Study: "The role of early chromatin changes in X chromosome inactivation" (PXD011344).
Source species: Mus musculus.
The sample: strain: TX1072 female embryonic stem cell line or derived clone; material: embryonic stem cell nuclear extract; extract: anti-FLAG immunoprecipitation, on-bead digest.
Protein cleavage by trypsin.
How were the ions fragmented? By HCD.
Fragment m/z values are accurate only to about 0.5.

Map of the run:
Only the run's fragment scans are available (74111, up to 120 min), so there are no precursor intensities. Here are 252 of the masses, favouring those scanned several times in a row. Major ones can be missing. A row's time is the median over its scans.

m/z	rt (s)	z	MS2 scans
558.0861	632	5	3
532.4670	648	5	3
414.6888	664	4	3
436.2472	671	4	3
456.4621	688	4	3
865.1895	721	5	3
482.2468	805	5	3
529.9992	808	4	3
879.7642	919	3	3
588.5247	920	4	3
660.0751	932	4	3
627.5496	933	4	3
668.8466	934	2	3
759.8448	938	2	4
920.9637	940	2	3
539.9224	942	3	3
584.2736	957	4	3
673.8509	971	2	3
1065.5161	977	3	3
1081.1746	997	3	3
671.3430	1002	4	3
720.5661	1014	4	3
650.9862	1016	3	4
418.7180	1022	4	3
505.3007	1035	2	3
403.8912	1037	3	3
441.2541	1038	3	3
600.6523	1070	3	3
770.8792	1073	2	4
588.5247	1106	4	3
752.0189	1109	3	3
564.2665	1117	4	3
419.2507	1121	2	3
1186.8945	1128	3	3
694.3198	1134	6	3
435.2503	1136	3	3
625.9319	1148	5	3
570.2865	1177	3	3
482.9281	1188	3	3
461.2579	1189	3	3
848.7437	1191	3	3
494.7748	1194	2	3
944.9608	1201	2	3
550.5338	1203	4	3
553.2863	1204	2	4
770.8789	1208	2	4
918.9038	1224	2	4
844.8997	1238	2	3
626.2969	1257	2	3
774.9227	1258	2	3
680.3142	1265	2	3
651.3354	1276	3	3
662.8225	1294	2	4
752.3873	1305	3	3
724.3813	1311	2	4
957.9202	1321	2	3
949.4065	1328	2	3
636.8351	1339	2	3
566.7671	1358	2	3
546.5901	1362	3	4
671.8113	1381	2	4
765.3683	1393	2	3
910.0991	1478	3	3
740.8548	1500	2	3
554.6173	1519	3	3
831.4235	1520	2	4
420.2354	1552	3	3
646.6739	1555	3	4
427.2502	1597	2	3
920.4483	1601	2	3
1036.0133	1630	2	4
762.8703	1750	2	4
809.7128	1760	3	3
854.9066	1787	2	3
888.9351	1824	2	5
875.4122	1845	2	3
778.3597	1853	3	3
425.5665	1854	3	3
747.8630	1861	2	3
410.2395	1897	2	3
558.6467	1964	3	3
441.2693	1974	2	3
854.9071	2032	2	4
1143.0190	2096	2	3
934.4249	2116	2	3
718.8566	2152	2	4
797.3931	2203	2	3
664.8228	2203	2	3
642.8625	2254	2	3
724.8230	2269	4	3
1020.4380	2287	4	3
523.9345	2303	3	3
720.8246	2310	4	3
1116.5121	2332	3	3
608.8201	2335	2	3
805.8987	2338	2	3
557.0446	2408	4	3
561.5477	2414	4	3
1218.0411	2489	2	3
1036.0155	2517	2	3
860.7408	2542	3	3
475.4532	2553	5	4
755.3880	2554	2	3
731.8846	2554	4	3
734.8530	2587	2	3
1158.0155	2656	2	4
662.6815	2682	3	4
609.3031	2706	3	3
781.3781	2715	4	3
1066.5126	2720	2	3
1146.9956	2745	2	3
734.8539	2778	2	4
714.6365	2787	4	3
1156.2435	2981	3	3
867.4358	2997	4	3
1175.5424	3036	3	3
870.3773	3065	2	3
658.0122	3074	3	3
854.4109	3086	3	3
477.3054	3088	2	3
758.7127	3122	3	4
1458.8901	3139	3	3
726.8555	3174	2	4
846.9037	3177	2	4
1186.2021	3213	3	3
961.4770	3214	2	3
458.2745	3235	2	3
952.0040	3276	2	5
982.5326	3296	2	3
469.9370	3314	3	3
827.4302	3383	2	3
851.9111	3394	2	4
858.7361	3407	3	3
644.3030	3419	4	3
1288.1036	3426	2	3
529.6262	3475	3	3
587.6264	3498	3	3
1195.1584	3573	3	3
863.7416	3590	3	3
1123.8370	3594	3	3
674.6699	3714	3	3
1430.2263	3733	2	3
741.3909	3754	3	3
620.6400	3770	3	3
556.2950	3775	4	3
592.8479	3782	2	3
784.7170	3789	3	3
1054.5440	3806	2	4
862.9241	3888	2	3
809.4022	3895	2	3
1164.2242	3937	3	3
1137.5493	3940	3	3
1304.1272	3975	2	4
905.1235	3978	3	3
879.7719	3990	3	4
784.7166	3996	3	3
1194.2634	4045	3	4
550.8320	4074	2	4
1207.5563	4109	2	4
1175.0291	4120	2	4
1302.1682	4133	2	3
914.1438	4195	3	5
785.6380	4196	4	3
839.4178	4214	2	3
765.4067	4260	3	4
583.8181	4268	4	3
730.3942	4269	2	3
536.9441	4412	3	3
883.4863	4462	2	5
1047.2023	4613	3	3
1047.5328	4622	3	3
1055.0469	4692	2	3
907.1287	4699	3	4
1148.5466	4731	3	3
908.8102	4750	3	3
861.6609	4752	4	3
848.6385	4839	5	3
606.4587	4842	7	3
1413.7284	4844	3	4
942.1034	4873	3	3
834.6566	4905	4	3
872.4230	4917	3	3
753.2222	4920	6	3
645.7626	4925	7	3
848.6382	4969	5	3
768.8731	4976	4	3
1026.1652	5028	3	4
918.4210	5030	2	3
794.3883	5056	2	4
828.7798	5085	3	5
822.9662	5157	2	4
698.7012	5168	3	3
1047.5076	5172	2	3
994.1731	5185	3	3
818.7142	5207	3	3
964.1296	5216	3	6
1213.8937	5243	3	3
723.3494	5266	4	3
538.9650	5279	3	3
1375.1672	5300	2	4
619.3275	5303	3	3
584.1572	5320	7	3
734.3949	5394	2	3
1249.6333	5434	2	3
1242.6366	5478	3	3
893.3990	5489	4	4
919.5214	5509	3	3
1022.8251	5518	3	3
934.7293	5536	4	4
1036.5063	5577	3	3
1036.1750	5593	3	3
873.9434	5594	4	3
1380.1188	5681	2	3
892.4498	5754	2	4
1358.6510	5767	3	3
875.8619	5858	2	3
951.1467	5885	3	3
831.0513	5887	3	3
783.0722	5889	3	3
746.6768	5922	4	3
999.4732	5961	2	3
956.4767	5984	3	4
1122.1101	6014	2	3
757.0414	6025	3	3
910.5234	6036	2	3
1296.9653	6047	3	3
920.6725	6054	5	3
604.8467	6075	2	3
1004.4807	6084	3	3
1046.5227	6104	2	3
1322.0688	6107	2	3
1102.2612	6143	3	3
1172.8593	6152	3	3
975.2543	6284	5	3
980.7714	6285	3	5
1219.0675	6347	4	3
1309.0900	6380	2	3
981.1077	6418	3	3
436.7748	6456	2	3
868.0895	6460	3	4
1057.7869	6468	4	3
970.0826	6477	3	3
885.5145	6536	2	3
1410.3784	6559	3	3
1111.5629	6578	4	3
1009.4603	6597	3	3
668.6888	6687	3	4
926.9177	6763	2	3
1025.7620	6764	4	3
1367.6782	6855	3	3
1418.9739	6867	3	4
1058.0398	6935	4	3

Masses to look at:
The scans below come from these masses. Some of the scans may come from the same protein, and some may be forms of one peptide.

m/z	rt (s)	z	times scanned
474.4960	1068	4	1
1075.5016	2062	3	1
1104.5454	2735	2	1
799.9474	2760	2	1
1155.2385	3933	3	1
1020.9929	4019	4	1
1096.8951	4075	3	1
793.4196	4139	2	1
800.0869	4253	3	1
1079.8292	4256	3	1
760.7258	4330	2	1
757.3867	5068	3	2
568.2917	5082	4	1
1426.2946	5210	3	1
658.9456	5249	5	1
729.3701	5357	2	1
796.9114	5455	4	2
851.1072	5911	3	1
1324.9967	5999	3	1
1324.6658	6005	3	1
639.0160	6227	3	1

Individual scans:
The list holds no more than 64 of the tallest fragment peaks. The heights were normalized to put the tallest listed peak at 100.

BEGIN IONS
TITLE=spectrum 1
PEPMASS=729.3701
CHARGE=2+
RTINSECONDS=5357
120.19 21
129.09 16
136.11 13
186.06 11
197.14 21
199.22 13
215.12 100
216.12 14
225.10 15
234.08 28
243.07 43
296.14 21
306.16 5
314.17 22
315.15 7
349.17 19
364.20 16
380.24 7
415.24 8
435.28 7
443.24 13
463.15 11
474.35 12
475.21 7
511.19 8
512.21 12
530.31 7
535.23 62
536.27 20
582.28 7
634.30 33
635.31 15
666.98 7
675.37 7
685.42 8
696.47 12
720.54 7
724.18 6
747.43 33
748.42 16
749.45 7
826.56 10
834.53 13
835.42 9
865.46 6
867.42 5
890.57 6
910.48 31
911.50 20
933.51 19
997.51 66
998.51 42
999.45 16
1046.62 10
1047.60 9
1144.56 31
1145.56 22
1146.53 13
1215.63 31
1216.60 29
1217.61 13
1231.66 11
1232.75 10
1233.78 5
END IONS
Assigned peaks:
234.08 → y2 +SK
349.17 → y3 +D
535.23 → y4 +W
634.30 → y5 +V
747.43 → y6 +L
910.48 → y7 +Y
997.51 → y8 +S
1144.56 → y9 +F
1215.63 → y10 +A
243.07 → b2 +EL
314.17 → b3 +A
129.09 → y1-H2O
225.10 → b2-H2O
296.14 → b3-H2O
443.24 → b4-H2O
530.31 → b5-H2O
215.12 → a2
720.54 → precursor-H2O++
120.19 → imm(F)
136.11 → imm(Y)
536.27 → y4 13C
635.31 → y5 13C
748.42 → y6 13C
911.50 → y7 13C
998.51 → y8 13C
1145.56 → y9 13C
1216.60 → y10 13C
Matches:
* ELAFSYLVWDSK (prob. 0.99)
Protein: LINE-1 type transposase domain-containing protein 1 (L1td1, Q587J6)

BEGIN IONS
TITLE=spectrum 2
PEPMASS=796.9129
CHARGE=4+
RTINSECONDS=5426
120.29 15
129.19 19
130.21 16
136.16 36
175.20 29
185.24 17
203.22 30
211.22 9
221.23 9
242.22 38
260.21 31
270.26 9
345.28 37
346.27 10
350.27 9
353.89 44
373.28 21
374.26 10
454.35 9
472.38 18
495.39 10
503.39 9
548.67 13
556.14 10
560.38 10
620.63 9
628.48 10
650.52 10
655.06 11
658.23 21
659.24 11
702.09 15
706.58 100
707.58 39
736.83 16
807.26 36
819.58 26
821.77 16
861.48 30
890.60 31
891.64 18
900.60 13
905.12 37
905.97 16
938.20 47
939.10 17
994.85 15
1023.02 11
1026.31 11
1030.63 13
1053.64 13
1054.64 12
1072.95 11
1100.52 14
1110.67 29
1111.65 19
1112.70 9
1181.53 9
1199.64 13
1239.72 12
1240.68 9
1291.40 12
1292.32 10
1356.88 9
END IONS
Assigned peaks:
175.20 → y1 +R
706.58 → y6
353.89 → y6++
819.58 → y7 +L
890.60 → y8 +A
1053.64 → y9 +Y
1110.67 → y10 +G
556.14 → y10++
1239.72 → y11 +E
620.63 → y11++
702.09 → y12++ +Y
807.26 → y14++ +PI
1026.31 → y18++
1291.40 → y24++
861.48 → y24+++
938.20 → y26+++ +VM
994.85 → y28+++ +GI
203.22 → b2 +TT
260.21 → b3 +G
373.28 → b4 +I
270.26 → y2-H2O
185.24 → b2-H2O
242.22 → b3-H2O
345.28 → a4
454.35 → b5-H2O or y4-H2O
472.38 → y4 or b5
736.83 → b15++ or y20+++
905.12 → y25+++ or b26+++
1356.88 → y25++ or b26++
136.16 → imm(Y)
707.58 → y6 13C
1111.65 → y10 13C
1240.68 → y11 13C
Matches:
* TTGIVMDSGDGVTHTVPIYEGYALPHAILR as its M+1 isotope (prob. 0.90)
Protein: Actin, cytoplasmic 1 (Actb, P60710) (or a close relative)

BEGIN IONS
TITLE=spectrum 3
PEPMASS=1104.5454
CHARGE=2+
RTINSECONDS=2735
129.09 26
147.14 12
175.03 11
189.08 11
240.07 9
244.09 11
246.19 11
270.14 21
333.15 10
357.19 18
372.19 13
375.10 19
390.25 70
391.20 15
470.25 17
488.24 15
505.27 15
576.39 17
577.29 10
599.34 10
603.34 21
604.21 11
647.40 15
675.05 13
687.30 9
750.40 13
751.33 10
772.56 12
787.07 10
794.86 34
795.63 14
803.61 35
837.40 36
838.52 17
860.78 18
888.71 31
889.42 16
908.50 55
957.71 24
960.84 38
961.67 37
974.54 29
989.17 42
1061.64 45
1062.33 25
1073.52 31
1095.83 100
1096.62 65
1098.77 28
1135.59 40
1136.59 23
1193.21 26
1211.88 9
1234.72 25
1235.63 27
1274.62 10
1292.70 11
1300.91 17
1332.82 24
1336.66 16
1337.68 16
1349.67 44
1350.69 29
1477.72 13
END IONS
Assigned peaks:
147.14 → y1 +K
246.19 → y2 +V
333.15 → y3 +S
390.25 → y4 +G
505.27 → y5 +D
576.39 → y6 +A
647.40 → y7 +A
750.40 → y8 +C
837.40 → y9 +S
908.50 → y10 +A
1135.59 → y12 +NL
1234.72 → y13 +V
1349.67 → y14 +D
1477.72 → y15 +K
803.61 → y16++ +Q
960.84 → y19++ +SLD
189.08 → b2 +ST
375.10 → b4 +VS
603.34 → b6 +LD
974.54 → b9 +QKD
1073.52 → b10 +V
129.09 → y1-H2O
372.19 → y4-H2O
270.14 → b3-H2O
357.19 → b4-H2O
470.25 → b5-H2O
488.24 → b5 or y5-NH3
1095.83 → precursor-H2O++
391.20 → y4 13C
604.21 → b6 13C
838.52 → y9 13C
1136.59 → y12 13C
1350.69 → y14 13C
Matches:
* STVSLDQKDVNLASCAADGSVK (prob. 0.99)
Protein: U4/U6 small nuclear ribonucleoprotein Prp4 (Prpf4, Q9DAW6)

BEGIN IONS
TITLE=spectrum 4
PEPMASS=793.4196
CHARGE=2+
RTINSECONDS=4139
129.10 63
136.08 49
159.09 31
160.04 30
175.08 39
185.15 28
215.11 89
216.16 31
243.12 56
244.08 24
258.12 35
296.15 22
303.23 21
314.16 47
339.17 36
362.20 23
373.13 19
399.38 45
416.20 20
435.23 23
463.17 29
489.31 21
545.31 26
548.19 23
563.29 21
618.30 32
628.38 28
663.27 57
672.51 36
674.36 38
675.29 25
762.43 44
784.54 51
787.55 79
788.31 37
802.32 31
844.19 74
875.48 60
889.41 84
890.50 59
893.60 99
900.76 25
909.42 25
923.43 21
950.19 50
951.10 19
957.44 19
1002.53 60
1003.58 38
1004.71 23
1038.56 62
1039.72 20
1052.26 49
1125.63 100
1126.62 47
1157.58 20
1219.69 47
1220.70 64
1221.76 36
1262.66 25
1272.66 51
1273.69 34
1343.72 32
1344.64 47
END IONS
Relative to scan 1, the neutral mass is about 128.10 Da heavier. Shared peaks include that scan's b2 and b3. Moved by the same mass: scan 1's y2 to 362.20 (y3 here), y4 to 663.27 (y5 here), y5 to 762.43 (y6 here), y6 to 875.48 (y7 here), y7 to 1038.56 (y8 here).
Assigned peaks:
362.20 → y3 +SKK
663.27 → y5 +WD
762.43 → y6 +V
875.48 → y7 +L
1038.56 → y8 +Y
1125.63 → y9 +S
563.29 → y9++
1272.66 → y10 +F
1343.72 → y11 +A
672.51 → y11++
243.12 → b2 +EL
314.16 → b3 +A
548.19 → b5 +FS
923.43 → b8 +YLV
129.10 → y1-H2O
296.15 → b3-H2O
215.11 → a2
784.54 → precursor-H2O++
136.08 → imm(Y)
159.09 → imm(W)
1039.72 → y8 13C
1126.62 → y9 13C
1273.69 → y10 13C
Matches:
* ELAFSYLVWDSKK (prob. 0.99)
Protein: LINE-1 type transposase domain-containing protein 1 (L1td1, Q587J6)

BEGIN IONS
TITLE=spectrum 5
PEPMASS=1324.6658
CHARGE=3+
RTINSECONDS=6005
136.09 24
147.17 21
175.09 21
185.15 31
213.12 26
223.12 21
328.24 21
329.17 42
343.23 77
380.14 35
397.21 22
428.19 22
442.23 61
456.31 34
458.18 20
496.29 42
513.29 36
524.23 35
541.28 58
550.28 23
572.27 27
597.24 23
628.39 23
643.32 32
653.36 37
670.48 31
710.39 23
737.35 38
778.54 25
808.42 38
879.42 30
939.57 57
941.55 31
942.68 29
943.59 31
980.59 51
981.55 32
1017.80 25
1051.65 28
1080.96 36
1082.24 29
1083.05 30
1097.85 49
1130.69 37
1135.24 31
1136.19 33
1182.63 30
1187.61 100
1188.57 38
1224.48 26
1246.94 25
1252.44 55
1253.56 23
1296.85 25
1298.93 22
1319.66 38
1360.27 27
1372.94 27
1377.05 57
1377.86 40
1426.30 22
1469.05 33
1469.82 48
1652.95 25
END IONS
Assigned peaks:
147.17 → y1 +K
343.23 → y3 +PV
456.31 → y4 +L
939.57 → y8
1082.24 → y18++
1187.61 → y20++ +PL
1252.44 → y21++ +M
1469.05 → y26++
213.12 → b2 +LV
328.24 → b3 +D
442.23 → b4 +N
541.28 → b5 +V
670.48 → b6 +E
524.23 → b5-NH3
653.36 → b6-NH3
710.39 → b7-NH3
185.15 → a2
Matches:
* LVDNVEGPVISSNGSMPLMFRGEEVVEFPQEELPVK (prob. 0.90)
Protein: Spindle and centriole-associated protein 1 (Spice1, Q8C804)

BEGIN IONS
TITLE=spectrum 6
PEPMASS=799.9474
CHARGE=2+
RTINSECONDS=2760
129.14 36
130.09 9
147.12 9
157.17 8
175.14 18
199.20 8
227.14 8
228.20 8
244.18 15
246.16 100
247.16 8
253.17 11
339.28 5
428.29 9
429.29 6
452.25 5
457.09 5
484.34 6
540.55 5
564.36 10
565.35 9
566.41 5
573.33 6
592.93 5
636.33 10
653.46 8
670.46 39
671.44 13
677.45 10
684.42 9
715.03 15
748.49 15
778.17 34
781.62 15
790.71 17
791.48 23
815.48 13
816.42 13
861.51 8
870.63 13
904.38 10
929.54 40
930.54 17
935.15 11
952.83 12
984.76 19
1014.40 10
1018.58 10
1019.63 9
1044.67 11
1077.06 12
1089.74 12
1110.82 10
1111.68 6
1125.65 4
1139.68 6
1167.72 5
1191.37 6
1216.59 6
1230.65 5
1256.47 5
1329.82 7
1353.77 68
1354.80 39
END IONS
Assigned peaks:
175.14 → y1 +R
246.16 → y2 +A
816.42 → y8
929.54 → y9 +L
1044.67 → y10 +D
1216.59 → y12 +TA
1329.82 → y13 +L
484.34 → b4
670.46 → b6 +AD
870.63 → b8 +LS
1125.65 → b11 +PGT
1353.77 → b13 +ID
677.45 → b13++
157.17 → y1-H2O
253.17 → b2-NH3
653.46 → b6-NH3
671.44 → b6 13C
930.54 → y9 13C
1354.80 → b13 13C
Matches:
* IRLTADLSPGTIDAR (prob. 0.99)
Protein: LINE-1 type transposase domain-containing protein 1 (L1td1, Q587J6)

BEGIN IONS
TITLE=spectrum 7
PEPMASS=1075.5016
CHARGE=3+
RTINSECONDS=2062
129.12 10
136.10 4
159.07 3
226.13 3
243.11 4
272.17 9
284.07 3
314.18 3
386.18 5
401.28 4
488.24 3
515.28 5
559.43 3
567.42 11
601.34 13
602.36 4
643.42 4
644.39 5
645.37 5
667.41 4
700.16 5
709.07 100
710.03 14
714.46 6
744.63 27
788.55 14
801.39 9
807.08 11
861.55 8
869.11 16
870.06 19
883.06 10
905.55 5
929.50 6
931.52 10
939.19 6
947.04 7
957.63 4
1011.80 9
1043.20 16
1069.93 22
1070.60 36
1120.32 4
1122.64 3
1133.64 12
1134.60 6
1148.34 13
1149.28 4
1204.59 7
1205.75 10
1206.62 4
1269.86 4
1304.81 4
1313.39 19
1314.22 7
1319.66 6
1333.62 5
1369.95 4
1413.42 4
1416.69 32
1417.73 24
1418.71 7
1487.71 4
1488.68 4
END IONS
Assigned peaks: -
Matches: none found

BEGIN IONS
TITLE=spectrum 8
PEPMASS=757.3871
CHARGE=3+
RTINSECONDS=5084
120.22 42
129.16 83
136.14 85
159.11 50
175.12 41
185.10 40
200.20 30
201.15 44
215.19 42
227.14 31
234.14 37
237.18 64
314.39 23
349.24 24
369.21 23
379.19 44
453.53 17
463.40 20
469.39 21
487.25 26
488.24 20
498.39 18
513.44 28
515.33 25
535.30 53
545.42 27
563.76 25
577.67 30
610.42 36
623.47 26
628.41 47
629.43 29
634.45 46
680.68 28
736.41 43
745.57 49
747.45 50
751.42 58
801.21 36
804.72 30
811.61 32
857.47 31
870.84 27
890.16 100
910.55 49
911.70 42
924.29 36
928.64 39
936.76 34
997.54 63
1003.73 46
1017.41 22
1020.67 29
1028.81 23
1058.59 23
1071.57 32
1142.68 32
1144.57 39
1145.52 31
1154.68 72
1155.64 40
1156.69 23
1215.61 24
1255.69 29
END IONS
Compared with scan 1, the neutral mass is about 812.41 Da heavier. The peaks in common include scan 1's y3, y4, y5, y6, y7, y8, y9 and y10.
Assigned peaks:
234.14 → y2 +SK
349.24 → y3 +D
175.12 → y3++
535.30 → y4 +W
634.45 → y5 +V
747.45 → y6 +L
910.55 → y7 +Y
997.54 → y8 +S
1144.57 → y9 +F
1215.61 → y10 +A
1020.67 → y17++
515.33 → b4
129.16 → y1-H2O
1255.69 → b11-H2O
487.25 → a4
563.76 → b10++ or y9-H2O++
680.68 → b12++ or y17+++
751.42 → precursor-H2O+++
120.22 → imm(F)
136.14 → imm(Y)
159.11 → imm(W)
1145.52 → y9 13C
Matches:
* ETFHGLKELAFSYLVWDSK (prob. 0.99)
Protein: LINE-1 type transposase domain-containing protein 1 (L1td1, Q587J6)

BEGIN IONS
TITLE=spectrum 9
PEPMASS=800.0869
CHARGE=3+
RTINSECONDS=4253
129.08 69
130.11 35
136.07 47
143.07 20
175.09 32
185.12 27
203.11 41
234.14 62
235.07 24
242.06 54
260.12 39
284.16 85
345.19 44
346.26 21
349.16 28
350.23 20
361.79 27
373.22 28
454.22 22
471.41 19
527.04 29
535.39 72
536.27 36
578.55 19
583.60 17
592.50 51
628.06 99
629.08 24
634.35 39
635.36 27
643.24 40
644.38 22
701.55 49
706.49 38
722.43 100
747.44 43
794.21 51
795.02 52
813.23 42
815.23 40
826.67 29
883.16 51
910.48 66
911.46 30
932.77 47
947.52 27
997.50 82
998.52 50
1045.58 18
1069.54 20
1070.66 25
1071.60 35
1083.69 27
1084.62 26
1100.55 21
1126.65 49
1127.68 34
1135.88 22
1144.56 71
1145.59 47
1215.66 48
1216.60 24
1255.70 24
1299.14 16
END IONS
Compared with scan 8, the neutral mass is about 128.10 Da heavier. Recurring here: scan 8's y3++, y4, y5, y6, y7, y8, y9 and y10. Shifted by that mass: that scan's b4 to 643.24 (b5 here).
Assigned peaks:
234.14 → y2 +SK
349.16 → y3 +D
175.09 → y3++
535.39 → y4 +W
634.35 → y5 +V
747.44 → y6 +L
910.48 → y7 +Y
997.50 → y8 +S
1144.56 → y9 +F
1215.66 → y10 +A
1135.88 → y19++
643.24 → b5
471.41 → b8++ +GLK
1070.66 → b9 +E
592.50 → b10++ +L
628.06 → b11++ +A
701.55 → b12++ +F
826.67 → b14++ +SY
883.16 → b15++ +L
932.77 → b16++ +V
722.43 → b18+++ +WD
1126.65 → b19++ +S
129.08 → y1-H2O
794.21 → precursor-H2O+++
136.07 → imm(Y)
911.46 → y7 13C
998.52 → y8 13C
1145.59 → y9 13C
1216.60 → y10 13C
Matches:
* KETFHGLKELAFSYLVWDSK (prob. 0.99)
Protein: LINE-1 type transposase domain-containing protein 1 (L1td1, Q587J6)

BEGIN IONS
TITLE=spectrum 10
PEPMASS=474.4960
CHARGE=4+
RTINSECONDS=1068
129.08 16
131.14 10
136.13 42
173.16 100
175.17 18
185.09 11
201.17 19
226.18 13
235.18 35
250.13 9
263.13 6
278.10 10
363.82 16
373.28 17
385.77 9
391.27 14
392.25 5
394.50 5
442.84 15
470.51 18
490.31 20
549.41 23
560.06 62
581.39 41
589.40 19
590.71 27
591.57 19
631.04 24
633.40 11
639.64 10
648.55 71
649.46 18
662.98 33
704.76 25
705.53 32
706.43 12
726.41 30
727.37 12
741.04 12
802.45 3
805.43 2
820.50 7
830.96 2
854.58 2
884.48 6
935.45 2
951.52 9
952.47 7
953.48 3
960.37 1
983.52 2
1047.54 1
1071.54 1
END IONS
Assigned peaks:
175.17 → y1 +R
391.27 → y3 +SE
490.31 → y4 +V
589.40 → y5 +V
726.41 → y6 +H
363.82 → y6++
854.58 → y7 +K
951.52 → y8 +P
590.71 → y10++ +DN
394.50 → y10+++
648.55 → y11++ +D
704.76 → y12++ +L
201.17 → b2 +SL
373.28 → y3-H2O
173.16 → a2
802.45 → a8
727.37 → y6 13C
952.47 → y8 13C
Matches:
* SLQSALDDNPKHVVSER (prob. 0.99)
Protein: Serine/threonine-protein kinase VRK3 (Vrk3, Q8K3G5)

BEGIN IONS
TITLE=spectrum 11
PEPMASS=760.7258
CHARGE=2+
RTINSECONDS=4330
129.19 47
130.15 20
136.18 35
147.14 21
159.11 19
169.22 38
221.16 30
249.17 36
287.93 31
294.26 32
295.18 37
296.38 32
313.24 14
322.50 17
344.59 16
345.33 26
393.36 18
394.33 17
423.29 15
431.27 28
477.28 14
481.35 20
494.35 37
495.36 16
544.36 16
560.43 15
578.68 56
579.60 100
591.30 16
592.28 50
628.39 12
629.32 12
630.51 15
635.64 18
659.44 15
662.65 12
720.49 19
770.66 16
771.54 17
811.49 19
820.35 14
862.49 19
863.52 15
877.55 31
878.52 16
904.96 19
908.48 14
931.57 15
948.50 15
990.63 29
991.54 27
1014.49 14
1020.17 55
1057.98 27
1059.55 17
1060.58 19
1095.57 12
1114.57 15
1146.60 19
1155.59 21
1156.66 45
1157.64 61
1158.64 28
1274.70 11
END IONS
Assigned peaks: -
Matches: not identified

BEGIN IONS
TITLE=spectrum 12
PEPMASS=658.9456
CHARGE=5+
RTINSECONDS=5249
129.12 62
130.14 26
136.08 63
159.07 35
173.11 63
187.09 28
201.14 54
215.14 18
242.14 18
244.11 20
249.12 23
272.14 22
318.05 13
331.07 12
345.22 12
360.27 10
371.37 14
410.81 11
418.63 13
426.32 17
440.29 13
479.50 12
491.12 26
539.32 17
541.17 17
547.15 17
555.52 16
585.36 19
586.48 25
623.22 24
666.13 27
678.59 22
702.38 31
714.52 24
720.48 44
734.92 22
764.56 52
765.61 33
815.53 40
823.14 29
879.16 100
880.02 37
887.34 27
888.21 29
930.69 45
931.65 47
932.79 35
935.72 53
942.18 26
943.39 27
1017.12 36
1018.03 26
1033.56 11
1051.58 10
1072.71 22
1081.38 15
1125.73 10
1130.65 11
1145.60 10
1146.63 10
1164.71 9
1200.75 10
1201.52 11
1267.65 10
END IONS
Assigned peaks:
360.27 → y4
491.12 → y5 +M
371.37 → y7++ +HL
943.39 → y9 +SD
1200.75 → y11 +EK
764.56 → y14++ +DVL
879.16 → y16++ +TQ
935.72 → y17++ +L
1017.12 → y18++ +Y
678.59 → y18+++
1081.38 → y19++ +Q
201.14 → b2 +LS
702.38 → b6
815.53 → b7 +I
1130.65 → b10 +LSD
129.12 → y1-H2O
272.14 → y3-NH3
173.11 → a2
586.48 → y16+++ or y6-H2O
136.08 → imm(Y)
Matches:
* LSIMKEILSDQYLTQDVLEKSDHLMAAAK (prob. 0.90)
Protein: Spindle and centriole-associated protein 1 (Spice1, Q8C804)

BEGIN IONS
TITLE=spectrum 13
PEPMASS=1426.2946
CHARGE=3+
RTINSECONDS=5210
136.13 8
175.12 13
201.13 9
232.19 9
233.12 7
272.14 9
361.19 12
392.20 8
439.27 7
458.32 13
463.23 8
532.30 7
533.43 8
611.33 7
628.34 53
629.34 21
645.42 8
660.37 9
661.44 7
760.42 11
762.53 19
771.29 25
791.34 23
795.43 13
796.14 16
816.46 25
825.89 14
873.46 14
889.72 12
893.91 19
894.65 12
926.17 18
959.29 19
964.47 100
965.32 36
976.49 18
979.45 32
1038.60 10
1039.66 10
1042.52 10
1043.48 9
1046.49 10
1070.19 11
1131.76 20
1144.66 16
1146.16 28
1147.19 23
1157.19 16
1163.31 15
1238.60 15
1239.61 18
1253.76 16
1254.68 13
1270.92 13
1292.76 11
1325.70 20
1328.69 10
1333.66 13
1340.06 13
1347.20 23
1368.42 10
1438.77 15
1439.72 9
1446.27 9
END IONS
Assigned peaks: -
Matches: no confident match

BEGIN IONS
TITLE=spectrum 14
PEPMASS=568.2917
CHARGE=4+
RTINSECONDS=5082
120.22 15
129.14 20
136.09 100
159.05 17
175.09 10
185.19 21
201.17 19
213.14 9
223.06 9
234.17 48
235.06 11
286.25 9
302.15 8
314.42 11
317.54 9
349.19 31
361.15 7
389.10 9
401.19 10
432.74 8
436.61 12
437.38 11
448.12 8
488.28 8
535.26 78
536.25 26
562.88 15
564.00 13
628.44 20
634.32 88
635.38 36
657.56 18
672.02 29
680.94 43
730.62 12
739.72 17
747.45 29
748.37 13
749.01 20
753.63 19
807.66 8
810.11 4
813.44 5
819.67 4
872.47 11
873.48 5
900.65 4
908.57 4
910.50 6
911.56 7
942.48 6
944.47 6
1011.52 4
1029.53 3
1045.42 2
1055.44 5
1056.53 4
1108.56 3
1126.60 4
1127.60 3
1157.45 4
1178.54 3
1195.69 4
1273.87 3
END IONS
The same neutral mass as scan 8, at another charge and at about the same time. The peaks in common include that scan's y2, y3, y3++, y4, y5, y6 and y7.
Assigned peaks:
234.17 → y2 +SK
349.19 → y3 +D
175.09 → y3++
535.26 → y4 +W
634.32 → y5 +V
747.45 → y6 +L
910.50 → y7 +Y
813.44 → b7
942.48 → b8 +E
1055.44 → b9 +L
1126.60 → b10 +A
129.14 → y1-H2O
1011.52 → y17-H2O++
213.14 → b2-H2O
1108.56 → b10-H2O
628.44 → b11-H2O++
672.02 → b12-H2O++
753.63 → b13-H2O++
810.11 → b14-H2O++
680.94 → b12++ or y17+++
120.22 → imm(F)
136.09 → imm(Y)
159.05 → imm(W)
536.25 → y4 13C
635.38 → y5 13C
748.37 → y6 13C
1056.53 → b9 13C
Matches:
* ETFHGLKELAFSYLVWDSK (prob. 0.99)
Protein: LINE-1 type transposase domain-containing protein 1 (L1td1, Q587J6)

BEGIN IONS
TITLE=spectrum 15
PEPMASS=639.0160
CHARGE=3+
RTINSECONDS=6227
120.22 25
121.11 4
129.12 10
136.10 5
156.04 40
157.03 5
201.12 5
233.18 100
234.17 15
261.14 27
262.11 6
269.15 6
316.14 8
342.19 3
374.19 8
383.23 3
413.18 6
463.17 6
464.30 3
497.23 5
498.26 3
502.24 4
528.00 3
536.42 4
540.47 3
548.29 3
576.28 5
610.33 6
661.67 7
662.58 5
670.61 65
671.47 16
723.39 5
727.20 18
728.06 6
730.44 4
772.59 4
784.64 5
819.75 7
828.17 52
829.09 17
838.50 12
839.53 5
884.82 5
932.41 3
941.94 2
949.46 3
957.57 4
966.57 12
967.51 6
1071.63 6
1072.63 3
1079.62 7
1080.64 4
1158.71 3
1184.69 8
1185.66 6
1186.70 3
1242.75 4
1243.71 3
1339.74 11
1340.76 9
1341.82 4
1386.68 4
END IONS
Assigned peaks:
156.04 → y1 +H
269.15 → y2 +I
383.23 → y3 +N
497.23 → y4 +N
610.33 → y5 +L
723.39 → y6 +L
838.50 → y7 +D
966.57 → y8 +K
1079.62 → y9 +L
540.47 → y9++
1242.75 → y10 +Y
1339.74 → y11 +P
670.61 → y11++
727.20 → y12++ +I
784.64 → y13++ +D
828.17 → y14++ +S
261.14 → b2 +FI
463.17 → b4 +SD
576.28 → b5 +I
949.46 → b8 +PYL
233.18 → a2
548.29 → a5
120.22 → imm(F)
136.10 → imm(Y)
839.53 → y7 13C
967.51 → y8 13C
1080.64 → y9 13C
1243.71 → y10 13C
1340.76 → y11 13C
Matches:
* FISDIPYLKDLLNNIH (prob. 0.99)
Protein: LINE-1 type transposase domain-containing protein 1 (L1td1, Q587J6)

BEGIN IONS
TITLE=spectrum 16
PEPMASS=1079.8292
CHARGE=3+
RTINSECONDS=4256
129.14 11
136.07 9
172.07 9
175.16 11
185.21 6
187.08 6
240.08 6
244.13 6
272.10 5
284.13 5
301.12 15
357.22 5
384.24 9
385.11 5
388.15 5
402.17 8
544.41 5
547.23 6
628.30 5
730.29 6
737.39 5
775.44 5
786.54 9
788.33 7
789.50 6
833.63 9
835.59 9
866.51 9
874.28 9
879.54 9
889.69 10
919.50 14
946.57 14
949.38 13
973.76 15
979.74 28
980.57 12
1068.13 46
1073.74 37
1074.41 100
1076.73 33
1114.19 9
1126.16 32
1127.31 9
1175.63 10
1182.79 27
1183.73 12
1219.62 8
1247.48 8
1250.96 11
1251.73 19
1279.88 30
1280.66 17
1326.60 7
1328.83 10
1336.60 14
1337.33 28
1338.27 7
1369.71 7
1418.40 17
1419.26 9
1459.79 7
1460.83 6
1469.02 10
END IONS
Assigned peaks: -
Matches: unknown

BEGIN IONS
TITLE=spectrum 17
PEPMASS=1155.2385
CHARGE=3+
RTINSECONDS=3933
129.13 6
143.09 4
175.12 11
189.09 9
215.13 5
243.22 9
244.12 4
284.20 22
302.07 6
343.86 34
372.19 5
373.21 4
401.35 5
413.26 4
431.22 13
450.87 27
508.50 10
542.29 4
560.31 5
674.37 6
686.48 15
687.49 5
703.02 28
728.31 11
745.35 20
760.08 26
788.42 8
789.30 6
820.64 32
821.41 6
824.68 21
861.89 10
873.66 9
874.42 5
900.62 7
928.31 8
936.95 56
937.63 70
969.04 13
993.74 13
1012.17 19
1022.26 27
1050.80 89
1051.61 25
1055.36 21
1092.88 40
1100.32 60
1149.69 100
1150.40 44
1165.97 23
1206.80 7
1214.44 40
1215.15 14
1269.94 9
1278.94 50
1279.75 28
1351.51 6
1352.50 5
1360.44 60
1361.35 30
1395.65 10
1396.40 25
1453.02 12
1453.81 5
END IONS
Assigned peaks: -
Matches: unknown

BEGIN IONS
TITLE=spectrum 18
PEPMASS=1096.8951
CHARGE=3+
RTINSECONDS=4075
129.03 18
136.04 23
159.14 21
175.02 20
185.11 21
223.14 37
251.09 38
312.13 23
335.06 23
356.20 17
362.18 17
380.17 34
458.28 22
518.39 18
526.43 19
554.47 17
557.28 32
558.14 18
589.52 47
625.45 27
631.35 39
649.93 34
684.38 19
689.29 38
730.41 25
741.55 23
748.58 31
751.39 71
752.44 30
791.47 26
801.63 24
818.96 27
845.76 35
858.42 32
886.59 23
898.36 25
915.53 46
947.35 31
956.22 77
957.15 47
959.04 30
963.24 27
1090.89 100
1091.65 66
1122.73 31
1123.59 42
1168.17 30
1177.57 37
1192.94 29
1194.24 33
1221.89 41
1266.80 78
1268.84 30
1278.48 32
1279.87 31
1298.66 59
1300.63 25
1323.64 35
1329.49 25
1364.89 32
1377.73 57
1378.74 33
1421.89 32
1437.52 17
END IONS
Assigned peaks:
518.39 → y4
631.35 → y5 +L
730.41 → y6 +V
858.42 → y7 +Q
915.53 → y8 +G
458.28 → y8++
956.22 → y17++
526.43 → b5
312.13 → b6++ +P
751.39 → b7 +Q
1177.57 → b11
589.52 → b11++
1377.73 → b13 +AE
689.29 → b13++
1279.87 → b24++
1329.49 → b25++ +V
380.17 → b3-H2O
129.03 → a1 or y1-H2O
136.04 → imm(Y)
752.44 → b7 13C
1378.74 → b13 13C
Matches:
* RIQAGPQPEEAAEPVDFSSSYLGQVLNTRK as its M+1 isotope (prob. 0.90)
Protein: Spindle and centriole-associated protein 1 (Spice1, Q8C804)

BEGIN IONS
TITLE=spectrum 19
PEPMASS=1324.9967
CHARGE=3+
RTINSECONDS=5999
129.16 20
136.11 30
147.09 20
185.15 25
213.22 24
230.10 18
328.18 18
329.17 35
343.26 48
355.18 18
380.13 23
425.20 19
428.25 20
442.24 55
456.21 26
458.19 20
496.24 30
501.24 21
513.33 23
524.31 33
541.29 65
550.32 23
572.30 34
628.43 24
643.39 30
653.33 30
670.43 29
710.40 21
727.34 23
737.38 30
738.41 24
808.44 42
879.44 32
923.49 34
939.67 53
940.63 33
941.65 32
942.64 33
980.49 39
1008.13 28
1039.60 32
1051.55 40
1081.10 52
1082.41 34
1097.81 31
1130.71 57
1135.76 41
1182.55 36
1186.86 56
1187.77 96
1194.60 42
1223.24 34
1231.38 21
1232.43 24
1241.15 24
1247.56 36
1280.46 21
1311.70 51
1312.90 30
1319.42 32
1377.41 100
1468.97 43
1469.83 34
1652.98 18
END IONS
Against scan 5, this peptide measures about 0.99 Da heavier. The peaks in common include scan 5's b4, b5, b6, y1, y3, y4, y8 and y18++.
Assigned peaks:
147.09 → y1 +K
343.26 → y3 +PV
456.21 → y4 +L
939.67 → y8
1082.41 → y18++
213.22 → b2 +LV
328.18 → b3 +D
442.24 → b4 +N
541.29 → b5 +V
670.43 → b6 +E
727.34 → b7 +G
923.49 → b9 +PV
1280.46 → b24++
129.16 → y1-H2O
425.20 → b4-NH3
524.31 → b5-NH3
653.33 → b6-NH3
710.40 → b7-NH3
185.15 → a2
513.33 → a5
940.63 → y8 13C
Matches:
* LVDNVEGPVISSN(deam)GSMPLMFRGEEVVEFPQEELPVK (prob. 0.65)
* LVDNVEGPVISSNGSMPLMFRGEEVVEFPQEELPVK as its M+1 isotope (prob. 0.10)
Either deamidation, or the instrument picked a heavier isotope.
Protein: Spindle and centriole-associated protein 1 (Spice1, Q8C804), if the peptide is right

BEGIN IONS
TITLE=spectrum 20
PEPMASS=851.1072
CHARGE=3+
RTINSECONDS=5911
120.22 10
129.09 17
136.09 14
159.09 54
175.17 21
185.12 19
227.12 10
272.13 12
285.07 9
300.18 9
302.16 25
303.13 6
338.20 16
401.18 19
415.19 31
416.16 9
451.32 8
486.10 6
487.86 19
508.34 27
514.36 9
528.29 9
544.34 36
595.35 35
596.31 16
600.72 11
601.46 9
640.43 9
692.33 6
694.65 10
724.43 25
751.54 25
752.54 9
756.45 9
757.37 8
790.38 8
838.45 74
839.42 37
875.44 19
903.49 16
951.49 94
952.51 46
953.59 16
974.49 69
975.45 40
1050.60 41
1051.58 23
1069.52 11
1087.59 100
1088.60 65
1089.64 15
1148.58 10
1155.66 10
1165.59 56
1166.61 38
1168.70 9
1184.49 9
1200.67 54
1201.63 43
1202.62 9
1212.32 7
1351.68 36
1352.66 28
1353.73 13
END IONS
Assigned peaks:
175.17 → y1 +R
338.20 → y2 +Y
451.32 → y3 +L
508.34 → y4 +G
595.35 → y5 +S
724.43 → y6 +E
838.45 → y7 +N
951.49 → y8 +I
1050.60 → y9 +V
1165.59 → y10 +D
1351.68 → y11 +W
1184.49 → y21++
185.12 → b2 +LA
272.13 → b3 +S
875.44 → b9
974.49 → b10 +V
487.86 → b10++
1087.59 → b11 +I
1200.67 → b12 +I
600.72 → b12++
751.54 → b14++ +WD
1148.58 → y10-NH3
544.34 → b6 or b11++
136.09 → imm(Y)
159.09 → imm(W)
596.31 → y5 13C
839.42 → y7 13C
952.51 → y8 13C
975.45 → b10 13C
1051.58 → y9 13C
1088.60 → b11 13C
1166.61 → y10 13C
1201.63 → b12 13C
1352.66 → y11 13C
Matches:
* LASGSKDTDVIIWDVINESGLYR (prob. 0.99)
Protein: WD repeat-containing protein 3 (Wdr3, Q8BHB4)

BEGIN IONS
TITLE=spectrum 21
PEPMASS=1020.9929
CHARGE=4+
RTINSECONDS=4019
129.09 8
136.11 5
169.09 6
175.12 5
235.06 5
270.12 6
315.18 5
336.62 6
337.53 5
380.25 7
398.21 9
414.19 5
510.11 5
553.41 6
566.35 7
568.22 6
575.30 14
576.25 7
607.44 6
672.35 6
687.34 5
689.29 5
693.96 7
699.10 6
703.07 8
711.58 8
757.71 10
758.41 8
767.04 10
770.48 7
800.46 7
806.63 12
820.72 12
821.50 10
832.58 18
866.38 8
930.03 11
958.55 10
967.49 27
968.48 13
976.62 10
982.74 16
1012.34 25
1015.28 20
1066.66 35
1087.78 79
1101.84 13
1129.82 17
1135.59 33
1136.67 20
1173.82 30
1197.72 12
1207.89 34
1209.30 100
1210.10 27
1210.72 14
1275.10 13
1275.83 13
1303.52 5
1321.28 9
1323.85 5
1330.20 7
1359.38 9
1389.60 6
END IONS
Assigned peaks:
175.12 → y1 +R
566.35 → y4 +NNY
800.46 → y6 +AY
1066.66 → y18++
711.58 → y18+++
1209.30 → y21++ +PST
806.63 → y21+++
982.74 → y26+++
575.30 → b5
672.35 → b6 +P
336.62 → b6++
967.49 → b9 +PPT
1135.59 → b11 +PA
568.22 → b11++
1303.52 → b13 +PA
703.07 → b14++ +T
767.04 → b15++ +Q
832.58 → b16++ +M
129.09 → a1
136.11 → imm(Y)
576.25 → b5 13C
968.48 → b9 13C
1136.67 → b11 13C
Matches:
* RPSYAPPPTPAPATQMPSTPGFVGYNPYSHLAYNNYR as its M+1 isotope (prob. 0.80)
Protein: SWI/SNF-related matrix-associated actin-dependent regulator of chromatin subfamily E member 1 (Smarce1, O54941), if the peptide is right

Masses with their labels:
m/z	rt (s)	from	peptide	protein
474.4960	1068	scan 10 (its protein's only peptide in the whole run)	SLQSALDDNPKHVVSER	Vrk3 (rests on one peptide)
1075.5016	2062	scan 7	not assigned	-
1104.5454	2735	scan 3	STVSLDQKDVNLASCAADGSVK	Prpf4
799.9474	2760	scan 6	IRLTADLSPGTIDAR	L1td1
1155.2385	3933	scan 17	not assigned	-
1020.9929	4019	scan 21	RPSYAPPPTPAPATQMPSTPGFVGYNPYSHLAYNNYR as its M+1 isotope (uncertain)	Smarce1, if the peptide is right
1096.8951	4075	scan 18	RIQAGPQPEEAAEPVDFSSSYLGQVLNTRK as its M+1 isotope	Spice1
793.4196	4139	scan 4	ELAFSYLVWDSKK	L1td1
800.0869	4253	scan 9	KETFHGLKELAFSYLVWDSK	L1td1
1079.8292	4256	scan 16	not assigned	-
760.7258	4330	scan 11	not assigned	-
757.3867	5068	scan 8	ETFHGLKELAFSYLVWDSK	L1td1
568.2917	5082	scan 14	ETFHGLKELAFSYLVWDSK	L1td1
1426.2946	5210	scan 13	not assigned	-
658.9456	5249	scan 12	LSIMKEILSDQYLTQDVLEKSDHLMAAAK	Spice1
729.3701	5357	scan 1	ELAFSYLVWDSK	L1td1
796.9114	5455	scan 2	TTGIVMDSGDGVTHTVPIYEGYALPHAILR as its M+1 isotope	Actb (or a close relative)
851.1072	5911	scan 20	LASGSKDTDVIIWDVINESGLYR	Wdr3
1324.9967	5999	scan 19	LVDNVEGPVISSN(deam)GSMPLMFRGEEVVEFPQEELPVK (uncertain)	Spice1, if the peptide is right
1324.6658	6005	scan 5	LVDNVEGPVISSNGSMPLMFRGEEVVEFPQEELPVK	Spice1
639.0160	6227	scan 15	FISDIPYLKDLLNNIH	L1td1

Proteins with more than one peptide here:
- Scans 1, 4, 6, 8, 9, 14 and 15: 6 peptides of LINE-1 type transposase domain-containing protein 1 (L1td1, Q587J6). These scans cover residues 424-444, 708-722 and 767-782 of its 782 residues.
- Scans 5, 12 and 18: 3 peptides of Spindle and centriole-associated protein 1 (Spice1, Q8C804). These scans cover residues 91-119, 262-291 and 477-512 of its 860 residues. Scan 19 may belong here too.